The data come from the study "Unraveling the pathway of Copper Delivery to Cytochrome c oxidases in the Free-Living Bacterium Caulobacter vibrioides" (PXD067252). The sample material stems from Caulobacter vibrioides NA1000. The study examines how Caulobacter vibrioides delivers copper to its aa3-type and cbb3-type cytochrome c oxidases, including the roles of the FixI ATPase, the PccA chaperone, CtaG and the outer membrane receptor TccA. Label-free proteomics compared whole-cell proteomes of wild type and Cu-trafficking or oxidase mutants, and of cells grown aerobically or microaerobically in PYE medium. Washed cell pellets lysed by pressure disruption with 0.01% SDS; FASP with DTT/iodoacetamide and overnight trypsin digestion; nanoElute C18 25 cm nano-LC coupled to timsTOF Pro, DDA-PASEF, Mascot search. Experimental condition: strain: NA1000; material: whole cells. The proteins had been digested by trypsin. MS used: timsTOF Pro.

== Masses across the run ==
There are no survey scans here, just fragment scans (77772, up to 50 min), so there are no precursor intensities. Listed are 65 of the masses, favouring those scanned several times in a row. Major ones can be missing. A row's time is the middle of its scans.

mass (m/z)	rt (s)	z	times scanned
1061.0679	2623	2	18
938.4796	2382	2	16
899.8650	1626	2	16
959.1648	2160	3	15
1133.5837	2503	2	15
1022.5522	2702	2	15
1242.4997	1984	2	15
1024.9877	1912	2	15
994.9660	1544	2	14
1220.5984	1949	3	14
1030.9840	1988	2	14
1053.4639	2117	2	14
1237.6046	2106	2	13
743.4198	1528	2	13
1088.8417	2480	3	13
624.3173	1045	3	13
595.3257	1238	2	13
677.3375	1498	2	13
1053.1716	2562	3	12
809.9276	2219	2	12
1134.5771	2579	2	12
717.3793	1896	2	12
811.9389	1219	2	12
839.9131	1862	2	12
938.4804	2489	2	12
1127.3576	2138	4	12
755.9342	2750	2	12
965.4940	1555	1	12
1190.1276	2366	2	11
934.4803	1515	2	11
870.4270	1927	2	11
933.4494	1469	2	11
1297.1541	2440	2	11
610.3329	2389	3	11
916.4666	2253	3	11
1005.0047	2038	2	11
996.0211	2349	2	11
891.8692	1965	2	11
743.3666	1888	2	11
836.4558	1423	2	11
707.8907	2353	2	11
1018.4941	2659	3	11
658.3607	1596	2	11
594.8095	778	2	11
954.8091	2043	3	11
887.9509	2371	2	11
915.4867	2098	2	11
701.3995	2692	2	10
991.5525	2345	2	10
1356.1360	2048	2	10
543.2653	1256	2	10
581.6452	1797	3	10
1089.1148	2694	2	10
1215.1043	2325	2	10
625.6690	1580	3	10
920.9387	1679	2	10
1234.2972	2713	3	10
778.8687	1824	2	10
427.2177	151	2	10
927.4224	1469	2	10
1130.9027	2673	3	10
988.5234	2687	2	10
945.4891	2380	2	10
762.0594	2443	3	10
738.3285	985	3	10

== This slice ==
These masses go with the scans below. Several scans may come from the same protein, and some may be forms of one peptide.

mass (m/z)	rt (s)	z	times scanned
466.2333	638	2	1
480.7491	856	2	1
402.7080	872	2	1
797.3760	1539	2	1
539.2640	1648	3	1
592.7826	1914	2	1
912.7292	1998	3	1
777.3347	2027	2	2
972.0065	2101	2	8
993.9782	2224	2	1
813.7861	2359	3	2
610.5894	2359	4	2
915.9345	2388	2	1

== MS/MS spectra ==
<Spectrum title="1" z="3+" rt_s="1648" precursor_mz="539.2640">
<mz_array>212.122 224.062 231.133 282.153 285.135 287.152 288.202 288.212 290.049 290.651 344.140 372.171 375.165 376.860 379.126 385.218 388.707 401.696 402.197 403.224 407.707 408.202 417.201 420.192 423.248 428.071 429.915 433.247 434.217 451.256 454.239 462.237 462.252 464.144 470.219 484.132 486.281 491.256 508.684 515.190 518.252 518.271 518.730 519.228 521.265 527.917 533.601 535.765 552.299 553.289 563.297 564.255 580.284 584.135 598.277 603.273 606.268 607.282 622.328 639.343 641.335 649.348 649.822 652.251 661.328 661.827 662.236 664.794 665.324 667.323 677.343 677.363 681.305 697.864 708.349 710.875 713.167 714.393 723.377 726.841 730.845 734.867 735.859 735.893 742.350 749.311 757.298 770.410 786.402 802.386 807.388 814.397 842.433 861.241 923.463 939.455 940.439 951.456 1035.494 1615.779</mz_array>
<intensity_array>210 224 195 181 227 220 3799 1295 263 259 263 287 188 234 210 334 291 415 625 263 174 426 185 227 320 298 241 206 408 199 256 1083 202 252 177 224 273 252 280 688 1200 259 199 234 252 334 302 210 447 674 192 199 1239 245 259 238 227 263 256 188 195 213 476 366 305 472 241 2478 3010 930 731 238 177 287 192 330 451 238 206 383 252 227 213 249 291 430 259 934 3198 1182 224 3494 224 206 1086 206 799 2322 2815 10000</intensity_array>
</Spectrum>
Call: FFREPHHFDDLR
P(correct): 99%
Source protein: Chemotaxis protein methyltransferase (CCNA_00444, A0A0H3C6W0)
Peak annotations:
* 288.202 = y2
* 403.224 = y3
* 518.252 = y4
* 665.324 = y5
* 802.386 = y6
* 401.696 = y6(2+)
* 939.455 = y7
* 470.219 = y7(2+)
* 661.328 = y10(2+)
* 734.867 = y11(2+)
* 580.284 = b4
* 290.651 = b4(2+)
* 677.343 = b5
* 814.397 = b6
* 407.707 = b6(2+)
* 951.456 = b7
* 607.282 = b9(2+)
* 664.794 = b10(2+)
* 385.218 = y3-18
* 434.217 = b3-17
* 598.277 = b9-18(2+)
* 423.248 = a3
* 649.348 = a5
* 786.402 = a6
* 923.463 = a7
* 1615.779 = prec
* 515.190 = int HFDD
* 661.827 = y10(2+) iso1

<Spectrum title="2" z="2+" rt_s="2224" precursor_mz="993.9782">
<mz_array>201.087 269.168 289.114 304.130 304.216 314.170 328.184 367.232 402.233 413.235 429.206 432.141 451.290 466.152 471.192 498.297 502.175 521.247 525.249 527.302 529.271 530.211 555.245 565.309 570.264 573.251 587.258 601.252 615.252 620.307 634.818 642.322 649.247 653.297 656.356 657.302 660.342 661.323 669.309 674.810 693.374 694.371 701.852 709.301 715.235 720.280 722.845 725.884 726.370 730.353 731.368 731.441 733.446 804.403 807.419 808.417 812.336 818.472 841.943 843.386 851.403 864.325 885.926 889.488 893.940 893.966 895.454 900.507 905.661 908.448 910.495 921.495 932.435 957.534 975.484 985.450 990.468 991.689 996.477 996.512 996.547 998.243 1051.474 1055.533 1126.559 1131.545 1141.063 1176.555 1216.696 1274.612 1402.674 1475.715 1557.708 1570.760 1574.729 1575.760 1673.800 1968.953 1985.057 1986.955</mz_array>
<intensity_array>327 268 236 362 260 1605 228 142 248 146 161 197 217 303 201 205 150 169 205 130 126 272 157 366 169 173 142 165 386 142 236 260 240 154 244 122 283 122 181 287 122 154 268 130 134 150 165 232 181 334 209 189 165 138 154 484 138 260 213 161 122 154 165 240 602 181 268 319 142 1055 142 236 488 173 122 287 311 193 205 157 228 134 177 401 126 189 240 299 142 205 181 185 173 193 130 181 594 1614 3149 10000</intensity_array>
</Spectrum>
Call: EAIVDGEFAFTNQDFKR
P(correct): 99%
Source protein: Chemotaxis protein methyltransferase (CCNA_00444, A0A0H3C6W0)
Peak annotations:
* 565.309 = y4
* 693.374 = y5
* 807.419 = y6
* 908.448 = y7
* 1055.533 = y8
* 1126.559 = y9
* 1402.674 = y11
* 701.852 = y11(2+)
* 730.353 = y12(2+)
* 1574.729 = y13
* 1673.800 = y14
* 893.940 = y15(2+)
* 201.087 = b2
* 314.170 = b3
* 413.235 = b4
* 932.435 = b9
* 1557.708 = y13-17
* 843.386 = b8-18
* 985.450 = prec-17(2+)
* 1986.955 = prec

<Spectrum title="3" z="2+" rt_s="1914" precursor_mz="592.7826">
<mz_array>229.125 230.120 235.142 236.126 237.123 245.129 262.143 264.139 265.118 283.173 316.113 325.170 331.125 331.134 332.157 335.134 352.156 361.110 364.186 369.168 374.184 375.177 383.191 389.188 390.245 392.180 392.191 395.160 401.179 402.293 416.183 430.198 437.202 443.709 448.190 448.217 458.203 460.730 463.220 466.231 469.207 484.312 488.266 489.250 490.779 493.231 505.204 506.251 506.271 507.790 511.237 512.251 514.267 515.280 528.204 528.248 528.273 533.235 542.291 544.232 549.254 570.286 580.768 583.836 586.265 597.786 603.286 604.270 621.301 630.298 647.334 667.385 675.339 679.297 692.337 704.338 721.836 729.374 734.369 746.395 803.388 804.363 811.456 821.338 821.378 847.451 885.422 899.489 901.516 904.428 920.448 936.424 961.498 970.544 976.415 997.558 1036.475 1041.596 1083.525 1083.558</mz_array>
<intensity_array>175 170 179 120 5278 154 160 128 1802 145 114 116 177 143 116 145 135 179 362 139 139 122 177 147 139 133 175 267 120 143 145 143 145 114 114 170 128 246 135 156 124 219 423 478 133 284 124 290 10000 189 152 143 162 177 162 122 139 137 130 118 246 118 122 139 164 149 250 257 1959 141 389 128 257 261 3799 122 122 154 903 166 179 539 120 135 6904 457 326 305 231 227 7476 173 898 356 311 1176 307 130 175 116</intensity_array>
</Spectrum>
Call: TYVEADPFSR
P(correct): 99%
Source protein: DUF4136 domain-containing protein (CCNA_00124, A0A0H3C597)
Peak annotations:
* 506.271 = y4
* 621.301 = y5
* 692.337 = y6
* 821.378 = y7
* 920.448 = y8
* 460.730 = y8(2+)
* 1083.525 = y9
* 265.118 = b2
* 364.186 = b3
* 493.231 = b4
* 679.297 = b6
* 245.129 = y2-17
* 392.191 = y3-17
* 488.266 = y4-18
* 489.250 = y4-17
* 603.286 = y5-18
* 604.270 = y5-17
* 804.363 = y7-17
* 237.123 = a2
* 316.113 = int EAD
* 392.180 = int YVE
* 463.220 = int YVEA

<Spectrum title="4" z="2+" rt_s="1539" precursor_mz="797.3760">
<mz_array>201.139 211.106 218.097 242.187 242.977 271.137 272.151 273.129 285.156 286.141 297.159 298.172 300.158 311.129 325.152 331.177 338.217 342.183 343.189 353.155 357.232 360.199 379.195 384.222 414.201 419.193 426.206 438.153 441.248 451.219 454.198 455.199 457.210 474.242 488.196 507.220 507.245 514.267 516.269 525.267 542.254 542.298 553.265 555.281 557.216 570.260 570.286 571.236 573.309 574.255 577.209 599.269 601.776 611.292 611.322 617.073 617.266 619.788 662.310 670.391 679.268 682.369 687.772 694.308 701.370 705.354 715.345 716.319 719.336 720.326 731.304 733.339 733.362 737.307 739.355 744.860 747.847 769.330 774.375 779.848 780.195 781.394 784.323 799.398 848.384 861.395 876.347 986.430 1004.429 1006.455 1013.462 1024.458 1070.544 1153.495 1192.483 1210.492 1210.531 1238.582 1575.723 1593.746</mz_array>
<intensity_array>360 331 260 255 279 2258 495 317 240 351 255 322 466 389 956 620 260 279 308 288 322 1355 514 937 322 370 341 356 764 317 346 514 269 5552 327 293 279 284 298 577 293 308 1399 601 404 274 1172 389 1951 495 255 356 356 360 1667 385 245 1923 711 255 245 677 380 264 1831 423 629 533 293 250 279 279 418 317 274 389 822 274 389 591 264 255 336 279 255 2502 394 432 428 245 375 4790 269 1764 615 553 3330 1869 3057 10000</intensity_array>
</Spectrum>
Call: VGNLGEYC(+57.02)QVNANR
P(correct): 99%
Source protein: TonB-dependent receptor (CCNA_00615, A0A0H3C5V2)
Peak annotations:
* 360.199 = y3
* 474.242 = y4
* 573.309 = y5
* 701.370 = y6
* 861.395 = y7
* 1024.458 = y8
* 1153.495 = y9
* 1210.531 = y10
* 662.310 = y11(2+)
* 719.336 = y12(2+)
* 747.847 = y13(2+)
* 271.137 = b3
* 384.222 = b4
* 441.248 = b5
* 570.286 = b6
* 733.362 = b7
* 457.210 = y4-17
* 553.265 = b6-17
* 715.345 = b7-18
* 716.319 = b7-17
* 876.347 = b8-17
* 1004.429 = b9-17
* 705.354 = a7
* 1593.746 = prec
* 285.156 = int GNL
* 300.158 = int LGE
* 414.201 = int NLGE

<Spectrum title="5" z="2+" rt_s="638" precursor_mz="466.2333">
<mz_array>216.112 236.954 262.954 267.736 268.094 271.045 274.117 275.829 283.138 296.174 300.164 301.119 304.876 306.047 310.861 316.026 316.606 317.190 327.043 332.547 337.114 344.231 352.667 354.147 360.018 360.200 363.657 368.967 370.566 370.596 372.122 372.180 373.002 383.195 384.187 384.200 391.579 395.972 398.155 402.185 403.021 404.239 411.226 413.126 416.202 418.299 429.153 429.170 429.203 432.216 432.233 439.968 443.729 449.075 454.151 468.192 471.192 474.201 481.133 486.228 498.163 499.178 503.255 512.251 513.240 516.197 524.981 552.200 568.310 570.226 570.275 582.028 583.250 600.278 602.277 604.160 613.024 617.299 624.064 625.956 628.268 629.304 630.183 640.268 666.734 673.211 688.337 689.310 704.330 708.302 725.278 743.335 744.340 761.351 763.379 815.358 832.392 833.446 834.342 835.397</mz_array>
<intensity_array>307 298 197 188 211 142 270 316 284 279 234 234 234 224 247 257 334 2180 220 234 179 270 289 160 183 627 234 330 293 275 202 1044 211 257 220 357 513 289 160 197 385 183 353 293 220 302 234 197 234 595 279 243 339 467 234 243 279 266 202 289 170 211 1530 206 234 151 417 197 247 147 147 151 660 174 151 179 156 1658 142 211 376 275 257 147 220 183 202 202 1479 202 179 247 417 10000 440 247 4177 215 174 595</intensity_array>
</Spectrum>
Call: VAGSNADAAR
P(correct): 99%
Source protein: Type IV secretory pathway, VirB10 channel protein (CCNA_02504, A0A0H3C993)
Peak annotations:
* 317.190 = y3
* 432.216 = y4
* 503.255 = y5
* 617.299 = y6
* 704.330 = y7
* 352.667 = y7(2+)
* 761.351 = y8
* 832.392 = y9
* 429.203 = b5
* 300.164 = y3-17
* 486.228 = y5-17
* 600.278 = y6-17
* 743.335 = y8-18
* 744.340 = y8-17
* 372.180 = y8-18(2+)
* 815.358 = y9-17

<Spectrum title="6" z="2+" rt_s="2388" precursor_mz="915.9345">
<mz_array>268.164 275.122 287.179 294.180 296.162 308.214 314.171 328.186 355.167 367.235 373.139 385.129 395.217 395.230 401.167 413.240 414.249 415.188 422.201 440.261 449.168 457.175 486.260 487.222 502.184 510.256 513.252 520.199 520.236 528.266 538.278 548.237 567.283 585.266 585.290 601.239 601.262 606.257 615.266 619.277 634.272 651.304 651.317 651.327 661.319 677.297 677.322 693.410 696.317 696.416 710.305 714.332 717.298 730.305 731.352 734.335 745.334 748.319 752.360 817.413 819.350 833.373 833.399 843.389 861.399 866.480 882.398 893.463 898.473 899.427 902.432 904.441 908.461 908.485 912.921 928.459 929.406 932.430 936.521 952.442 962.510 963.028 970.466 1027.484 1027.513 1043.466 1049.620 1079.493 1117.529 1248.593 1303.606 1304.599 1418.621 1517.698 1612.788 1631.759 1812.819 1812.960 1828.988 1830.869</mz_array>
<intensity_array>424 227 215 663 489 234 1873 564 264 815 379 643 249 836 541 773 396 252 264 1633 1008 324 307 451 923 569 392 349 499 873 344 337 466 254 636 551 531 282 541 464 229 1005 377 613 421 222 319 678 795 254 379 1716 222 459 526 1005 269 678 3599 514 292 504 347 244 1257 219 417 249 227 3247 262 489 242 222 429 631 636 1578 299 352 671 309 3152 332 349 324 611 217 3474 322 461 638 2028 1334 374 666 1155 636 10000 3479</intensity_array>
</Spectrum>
Compared with scan 2, this peptide measures about 156.09 Da lighter. Shared peaks include that scan's b3, b4 and b9. Moved by the same mass: scan 2's y7 to 752.360 (y6 here), y8 to 899.427 (y7 here), y9 to 970.466 (y8 here), y13 to 1418.621 (y12 here), y14 to 1517.698 (y13 here).
Call: EAIVDGEFAFTNQDFK
P(correct): 99%
Source protein: Chemotaxis protein methyltransferase (CCNA_00444, A0A0H3C6W0)
Peak annotations:
* 294.180 = y2
* 651.304 = y5
* 752.360 = y6
* 899.427 = y7
* 970.466 = y8
* 1117.529 = y9
* 1303.606 = y11
* 1418.621 = y12
* 1517.698 = y13
* 314.171 = b3
* 413.240 = b4
* 528.266 = b5
* 585.290 = b6
* 714.332 = b7
* 861.399 = b8
* 932.430 = b9
* 1079.493 = b10
* 520.236 = y4-17
* 634.272 = y5-17
* 734.335 = y6-18
* 882.398 = y7-17
* 952.442 = y8-18
* 615.266 = y10-17(2+)
* 1612.788 = y14-18
* 296.162 = b3-18
* 395.230 = b4-18
* 510.256 = b5-18
* 567.283 = b6-18
* 696.317 = b7-18
* 843.389 = b8-18
* 833.399 = a8
* 904.441 = a9
* 328.186 = int IVD
* 401.167 = int VDGE
* 449.168 = int DGEF
* 1304.599 = y11 iso1

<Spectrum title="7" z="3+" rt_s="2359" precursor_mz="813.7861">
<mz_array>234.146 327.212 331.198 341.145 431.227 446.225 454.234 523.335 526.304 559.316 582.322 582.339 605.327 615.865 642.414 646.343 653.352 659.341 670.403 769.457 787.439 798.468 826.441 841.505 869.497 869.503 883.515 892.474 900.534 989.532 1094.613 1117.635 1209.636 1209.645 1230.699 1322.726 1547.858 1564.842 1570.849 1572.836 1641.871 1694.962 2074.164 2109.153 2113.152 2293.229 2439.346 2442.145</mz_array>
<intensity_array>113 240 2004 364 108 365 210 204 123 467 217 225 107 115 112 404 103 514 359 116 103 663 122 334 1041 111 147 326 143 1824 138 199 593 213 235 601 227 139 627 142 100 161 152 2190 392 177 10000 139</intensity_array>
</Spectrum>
Call: AVRPVFQAPAGDLKPFVSIDPSK
P(correct): 99%
Source protein: Homoserine dehydrogenase (CCNA_01447, A0A0H3C7Y3)
Peak annotations:
* 234.146 = y2
* 331.198 = y3
* 446.225 = y4
* 559.316 = y5
* 646.343 = y6
* 892.474 = y8
* 989.532 = y9
* 1117.635 = y10
* 1230.699 = y11
* 615.865 = y11(2+)
* 1570.849 = y15
* 1641.871 = y16
* 2113.152 = y20
* 327.212 = b3
* 523.335 = b5
* 670.403 = b6
* 798.468 = b7
* 869.497 = b8
* 1094.613 = b11
* 1209.636 = b12
* 605.327 = b12(2+)
* 1322.726 = b13
* 1547.858 = b15
* 1694.962 = b16
* 2109.153 = b20
* 2293.229 = b22
* 653.352 = b13-17(2+)
* 642.414 = a6
* 841.505 = a8
* 2439.346 = prec
* 341.145 = int PAGD
* 431.227 = int PFVS
* 582.322 = int PAGDLK
* 659.341 = int PFVSID

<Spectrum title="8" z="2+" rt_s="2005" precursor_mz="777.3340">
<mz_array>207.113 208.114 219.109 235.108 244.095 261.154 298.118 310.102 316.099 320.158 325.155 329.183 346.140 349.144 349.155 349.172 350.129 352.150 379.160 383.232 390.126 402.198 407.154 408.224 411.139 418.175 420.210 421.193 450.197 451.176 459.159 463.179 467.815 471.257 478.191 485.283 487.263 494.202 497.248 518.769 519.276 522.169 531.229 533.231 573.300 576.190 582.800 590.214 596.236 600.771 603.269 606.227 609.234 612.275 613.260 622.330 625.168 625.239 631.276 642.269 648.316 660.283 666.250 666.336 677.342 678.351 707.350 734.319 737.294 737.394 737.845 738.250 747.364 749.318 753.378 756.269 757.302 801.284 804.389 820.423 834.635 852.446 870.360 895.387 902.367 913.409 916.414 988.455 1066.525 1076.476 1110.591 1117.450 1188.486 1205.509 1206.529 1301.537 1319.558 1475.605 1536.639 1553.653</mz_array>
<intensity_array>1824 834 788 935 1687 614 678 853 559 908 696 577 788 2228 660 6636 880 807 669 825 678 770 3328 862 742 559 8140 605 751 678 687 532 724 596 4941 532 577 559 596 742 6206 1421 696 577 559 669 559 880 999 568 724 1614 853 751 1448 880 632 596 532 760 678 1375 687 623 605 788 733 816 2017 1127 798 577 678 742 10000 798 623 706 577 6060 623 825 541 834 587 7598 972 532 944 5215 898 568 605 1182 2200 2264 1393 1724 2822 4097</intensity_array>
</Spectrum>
Call: SFNEYC(+57.02)SFVASDK
P(correct): 99%
Source protein: Chemotaxis protein methyltransferase (CCNA_00444, A0A0H3C6W0)
Peak annotations:
* 349.172 = y3
* 420.210 = y4
* 519.276 = y5
* 666.336 = y6
* 753.378 = y7
* 913.409 = y8
* 1076.476 = y9
* 603.269 = y10(2+)
* 1319.558 = y11
* 660.283 = y11(2+)
* 235.108 = b2
* 349.155 = b3
* 478.191 = b4
* 801.284 = b6
* 1205.509 = b10
* 402.198 = y4-18
* 895.387 = y8-18
* 1301.537 = y11-18
* 1117.450 = b9-17
* 1188.486 = b10-17
* 207.113 = a2
* 450.197 = a4
* 1553.653 = prec
* 244.095 = int NE
* 407.154 = int NEY

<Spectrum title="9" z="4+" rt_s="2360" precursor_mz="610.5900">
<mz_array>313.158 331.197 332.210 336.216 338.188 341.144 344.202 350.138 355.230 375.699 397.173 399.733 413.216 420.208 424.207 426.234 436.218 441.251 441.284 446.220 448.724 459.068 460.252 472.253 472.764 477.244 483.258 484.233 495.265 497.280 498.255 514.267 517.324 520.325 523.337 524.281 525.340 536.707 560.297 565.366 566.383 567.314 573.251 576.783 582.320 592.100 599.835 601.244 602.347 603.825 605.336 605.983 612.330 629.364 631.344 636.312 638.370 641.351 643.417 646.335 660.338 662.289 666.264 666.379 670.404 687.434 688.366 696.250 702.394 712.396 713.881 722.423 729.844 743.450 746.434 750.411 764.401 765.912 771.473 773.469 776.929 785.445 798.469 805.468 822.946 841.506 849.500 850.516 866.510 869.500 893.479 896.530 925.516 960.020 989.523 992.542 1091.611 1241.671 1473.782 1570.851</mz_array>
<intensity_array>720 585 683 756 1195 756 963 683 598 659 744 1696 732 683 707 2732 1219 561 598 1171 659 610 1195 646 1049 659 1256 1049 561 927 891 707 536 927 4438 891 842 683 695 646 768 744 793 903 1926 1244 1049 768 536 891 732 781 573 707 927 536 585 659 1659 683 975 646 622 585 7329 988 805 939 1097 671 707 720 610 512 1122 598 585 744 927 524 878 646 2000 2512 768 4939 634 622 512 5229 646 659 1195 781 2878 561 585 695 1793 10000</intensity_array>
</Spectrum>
The same neutral mass as scan 7, in a different charge state and at about the same time. Recurring here: scan 7's b6, b7, b8, y3, y4, y6, y9 and y15.
Call: AVRPVFQAPAGDLKPFVSIDPSK
P(correct): 90%
Source protein: Homoserine dehydrogenase (CCNA_01447, A0A0H3C7Y3)
Peak annotations:
* 331.197 = y3
* 446.220 = y4
* 646.335 = y6
* 989.523 = y9
* 495.265 = y9(2+)
* 1473.782 = y14
* 1570.851 = y15
* 524.281 = y15(3+)
* 523.337 = b5
* 670.404 = b6
* 798.469 = b7
* 399.733 = b7(2+)
* 869.500 = b8
* 776.929 = y15-18(2+)
* 765.912 = b15-17(2+)
* 341.144 = int PAGD
* 472.253 = int PVFQ
* 582.320 = int PAGDLK

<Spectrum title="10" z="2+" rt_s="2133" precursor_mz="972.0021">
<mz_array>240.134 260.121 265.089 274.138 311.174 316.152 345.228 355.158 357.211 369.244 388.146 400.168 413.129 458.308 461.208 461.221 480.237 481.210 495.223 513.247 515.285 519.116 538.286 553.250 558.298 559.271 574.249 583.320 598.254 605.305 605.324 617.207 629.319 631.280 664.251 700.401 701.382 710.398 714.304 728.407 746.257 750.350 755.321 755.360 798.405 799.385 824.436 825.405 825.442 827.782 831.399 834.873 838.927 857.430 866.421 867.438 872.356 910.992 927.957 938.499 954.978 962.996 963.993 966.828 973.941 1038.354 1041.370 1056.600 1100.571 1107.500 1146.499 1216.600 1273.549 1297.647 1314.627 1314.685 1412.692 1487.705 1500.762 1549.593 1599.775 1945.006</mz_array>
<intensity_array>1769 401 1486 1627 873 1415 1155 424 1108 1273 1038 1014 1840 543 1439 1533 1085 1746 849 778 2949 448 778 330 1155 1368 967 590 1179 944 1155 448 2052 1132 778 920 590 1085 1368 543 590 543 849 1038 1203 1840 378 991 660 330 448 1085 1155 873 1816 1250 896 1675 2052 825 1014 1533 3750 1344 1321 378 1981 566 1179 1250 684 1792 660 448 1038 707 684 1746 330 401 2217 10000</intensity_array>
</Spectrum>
Call: VLGSSANVDLYNHDLIGR
P(correct): 99%
Source protein: TonB-dependent receptor (CCNA_00615, A0A0H3C5V2)
Peak annotations:
* 345.228 = y3
* 458.308 = y4
* 710.398 = y6
* 824.436 = y7
* 1100.571 = y9
* 1314.685 = y11
* 357.211 = b4
* 515.285 = b6
* 629.319 = b7
* 728.407 = b8
* 1297.647 = y11-17
* 857.430 = y16-17(2+)
* 825.405 = b9-18
* 938.499 = b10-18
* 1216.600 = b12-17
* 700.401 = a8
* 962.996 = prec-18(2+)

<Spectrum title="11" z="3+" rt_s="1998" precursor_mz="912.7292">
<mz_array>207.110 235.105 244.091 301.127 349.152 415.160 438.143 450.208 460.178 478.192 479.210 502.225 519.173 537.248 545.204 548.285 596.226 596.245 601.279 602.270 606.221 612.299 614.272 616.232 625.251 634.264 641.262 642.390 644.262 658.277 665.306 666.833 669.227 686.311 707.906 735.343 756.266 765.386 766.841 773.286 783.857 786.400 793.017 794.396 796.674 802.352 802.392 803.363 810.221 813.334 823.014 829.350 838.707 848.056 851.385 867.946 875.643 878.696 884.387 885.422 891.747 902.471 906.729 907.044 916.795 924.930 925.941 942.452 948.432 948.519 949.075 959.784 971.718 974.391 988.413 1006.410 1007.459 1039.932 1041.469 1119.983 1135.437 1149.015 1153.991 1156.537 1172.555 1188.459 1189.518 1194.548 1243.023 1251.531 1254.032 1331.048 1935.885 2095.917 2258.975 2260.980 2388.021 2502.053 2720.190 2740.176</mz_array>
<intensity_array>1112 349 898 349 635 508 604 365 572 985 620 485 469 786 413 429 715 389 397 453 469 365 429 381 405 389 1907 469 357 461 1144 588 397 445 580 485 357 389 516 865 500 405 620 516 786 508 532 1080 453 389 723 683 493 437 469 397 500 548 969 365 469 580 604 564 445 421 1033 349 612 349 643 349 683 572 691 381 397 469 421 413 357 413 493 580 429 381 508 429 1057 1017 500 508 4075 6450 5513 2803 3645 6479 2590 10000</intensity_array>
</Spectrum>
Against scan 8, the neutral mass is about 1182.51 Da heavier. Recurring here: that scan's b2, b3 and b4. Shifted by that mass, divided by the ion's charge: scan 8's y7 to 1935.885 (y17 here), y8 to 2095.917 (y18 here), y9 to 2258.975 (y19 here), y11 to 2502.053 (y21 here), y11(2+) to 1251.531 (y21(2+) here).
Call: SFNEYC(+57.02)SFVASDKGHDESQEMLR
P(correct): 90%
Source protein: Chemotaxis protein methyltransferase (CCNA_00444, A0A0H3C6W0)
Peak annotations:
* 548.285 = y4
* 1007.459 = y8
* 665.306 = y11(2+)
* 851.385 = y15(2+)
* 924.930 = y16(2+)
* 1935.885 = y17
* 2095.917 = y18
* 2258.975 = y19
* 2388.021 = y20
* 796.674 = y20(3+)
* 2502.053 = y21
* 1251.531 = y21(2+)
* 235.105 = b2
* 349.152 = b3
* 478.192 = b4
* 641.262 = b5
* 1039.932 = y18-17(2+)
* 1243.023 = y21-17(2+)
* 460.178 = b4-18
* 1188.459 = b10-17
* 207.110 = a2
* 906.729 = prec-18(3+)
* 907.044 = prec-17(3+)
* 244.091 = int NE

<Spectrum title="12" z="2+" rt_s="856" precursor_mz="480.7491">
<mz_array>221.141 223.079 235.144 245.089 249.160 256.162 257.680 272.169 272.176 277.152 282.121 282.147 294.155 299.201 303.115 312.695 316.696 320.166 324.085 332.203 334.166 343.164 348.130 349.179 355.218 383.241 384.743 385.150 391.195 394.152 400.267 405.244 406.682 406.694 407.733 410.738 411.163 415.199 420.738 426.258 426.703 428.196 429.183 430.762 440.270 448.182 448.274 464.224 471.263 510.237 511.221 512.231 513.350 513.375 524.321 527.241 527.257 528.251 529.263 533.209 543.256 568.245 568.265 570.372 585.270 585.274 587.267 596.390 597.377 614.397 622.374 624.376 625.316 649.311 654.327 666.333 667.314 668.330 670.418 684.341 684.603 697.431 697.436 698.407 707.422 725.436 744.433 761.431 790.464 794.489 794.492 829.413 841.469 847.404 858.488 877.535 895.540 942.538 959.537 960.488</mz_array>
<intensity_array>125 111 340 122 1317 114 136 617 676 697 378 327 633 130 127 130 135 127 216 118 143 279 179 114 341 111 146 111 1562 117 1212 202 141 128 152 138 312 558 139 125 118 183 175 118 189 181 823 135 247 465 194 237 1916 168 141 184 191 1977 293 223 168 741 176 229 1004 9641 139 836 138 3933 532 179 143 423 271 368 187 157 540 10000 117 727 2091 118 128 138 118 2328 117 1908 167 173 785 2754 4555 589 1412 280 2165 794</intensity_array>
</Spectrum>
Call: LYVGHSER
P(correct): 99%
Source protein: Chemotaxis protein methyltransferase (CCNA_00444, A0A0H3C6W0)
Peak annotations:
* 391.195 = y3
* 528.251 = y4
* 585.274 = y5
* 684.341 = y6
* 847.404 = y7
* 277.152 = b2
* 510.237 = y4-18
* 511.221 = y4-17
* 568.245 = y5-17
* 666.333 = y6-18
* 667.314 = y6-17
* 415.199 = y7-18(2+)
* 320.166 = b6-18(2+)
* 249.160 = a2
* 960.488 = prec
* 282.121 = int GHS
* 294.155 = int VGH
* 411.163 = int GHSE
Likely co-fragmented peptide: TPM(+15.99)TLKPR (2+, m/z 480.27): y2 272.169, y3 400.267, y4 513.350, y5 614.397, y6 761.431, y7 858.488

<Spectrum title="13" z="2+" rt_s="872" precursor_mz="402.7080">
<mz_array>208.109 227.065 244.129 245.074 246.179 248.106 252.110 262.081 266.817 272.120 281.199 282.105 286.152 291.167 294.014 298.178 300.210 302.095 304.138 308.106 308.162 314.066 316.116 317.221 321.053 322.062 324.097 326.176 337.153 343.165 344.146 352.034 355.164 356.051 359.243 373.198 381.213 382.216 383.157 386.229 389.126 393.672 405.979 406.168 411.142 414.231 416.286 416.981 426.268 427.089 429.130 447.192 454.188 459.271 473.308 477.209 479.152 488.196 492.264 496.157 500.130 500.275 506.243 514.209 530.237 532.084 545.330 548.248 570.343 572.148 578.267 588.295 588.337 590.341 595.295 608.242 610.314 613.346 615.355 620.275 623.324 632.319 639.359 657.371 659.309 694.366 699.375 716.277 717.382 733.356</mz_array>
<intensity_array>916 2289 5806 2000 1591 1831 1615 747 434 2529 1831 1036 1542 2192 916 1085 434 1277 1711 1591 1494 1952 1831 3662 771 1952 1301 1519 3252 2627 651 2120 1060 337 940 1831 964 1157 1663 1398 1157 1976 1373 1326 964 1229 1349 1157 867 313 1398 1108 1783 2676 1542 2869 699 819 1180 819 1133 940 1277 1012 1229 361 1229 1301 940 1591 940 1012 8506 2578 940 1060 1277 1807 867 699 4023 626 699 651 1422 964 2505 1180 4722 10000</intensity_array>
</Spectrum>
Call: SEDGVAVK
P(correct): 99%
Source protein: Homoserine dehydrogenase (CCNA_01447, A0A0H3C7Y3)
Peak annotations:
* 246.179 = y2
* 317.221 = y3
* 416.286 = y4
* 473.308 = y5
* 588.337 = y6
* 717.382 = y7
* 389.126 = b4
* 488.196 = b5
* 699.375 = y7-18

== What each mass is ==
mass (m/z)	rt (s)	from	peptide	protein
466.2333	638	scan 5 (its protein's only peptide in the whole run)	VAGSNADAAR	Type IV secretory pathway, VirB10 channel protein (A0A0H3C993) (rests on one peptide)
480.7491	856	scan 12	LYVGHSER	Chemotaxis protein methyltransferase (A0A0H3C6W0)
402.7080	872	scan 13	SEDGVAVK	Homoserine dehydrogenase (A0A0H3C7Y3)
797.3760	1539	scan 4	VGNLGEYC(+57.02)QVNANR	TonB-dependent receptor (A0A0H3C5V2)
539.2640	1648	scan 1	FFREPHHFDDLR	Chemotaxis protein methyltransferase (A0A0H3C6W0)
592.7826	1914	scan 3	TYVEADPFSR	DUF4136 domain-containing protein (A0A0H3C597)
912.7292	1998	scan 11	SFNEYC(+57.02)SFVASDKGHDESQEMLR	Chemotaxis protein methyltransferase (A0A0H3C6W0)
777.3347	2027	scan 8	SFNEYC(+57.02)SFVASDK	Chemotaxis protein methyltransferase (A0A0H3C6W0)
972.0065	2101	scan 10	VLGSSANVDLYNHDLIGR	TonB-dependent receptor (A0A0H3C5V2)
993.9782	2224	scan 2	EAIVDGEFAFTNQDFKR	Chemotaxis protein methyltransferase (A0A0H3C6W0)
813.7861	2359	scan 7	AVRPVFQAPAGDLKPFVSIDPSK	Homoserine dehydrogenase (A0A0H3C7Y3)
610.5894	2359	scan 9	AVRPVFQAPAGDLKPFVSIDPSK	Homoserine dehydrogenase (A0A0H3C7Y3)
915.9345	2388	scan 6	EAIVDGEFAFTNQDFK	Chemotaxis protein methyltransferase (A0A0H3C6W0)

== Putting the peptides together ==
- Scans 1, 2, 6, 8, 11 and 12: 6 peptides of Chemotaxis protein methyltransferase (CCNA_00444, A0A0H3C6W0). These scans cover residues 13-29, 65-87, 96-107 and 265-272 of its 293 residues.
- Scans 4 and 10: 2 peptides of TonB-dependent receptor (CCNA_00615, A0A0H3C5V2). These scans cover residues 322-335 and 945-962 of its 972 residues.
- Scans 7, 9 and 13: 2 peptides of Homoserine dehydrogenase (CCNA_01447, A0A0H3C7Y3). These scans cover residues 256-263 and 322-344 of its 429 residues.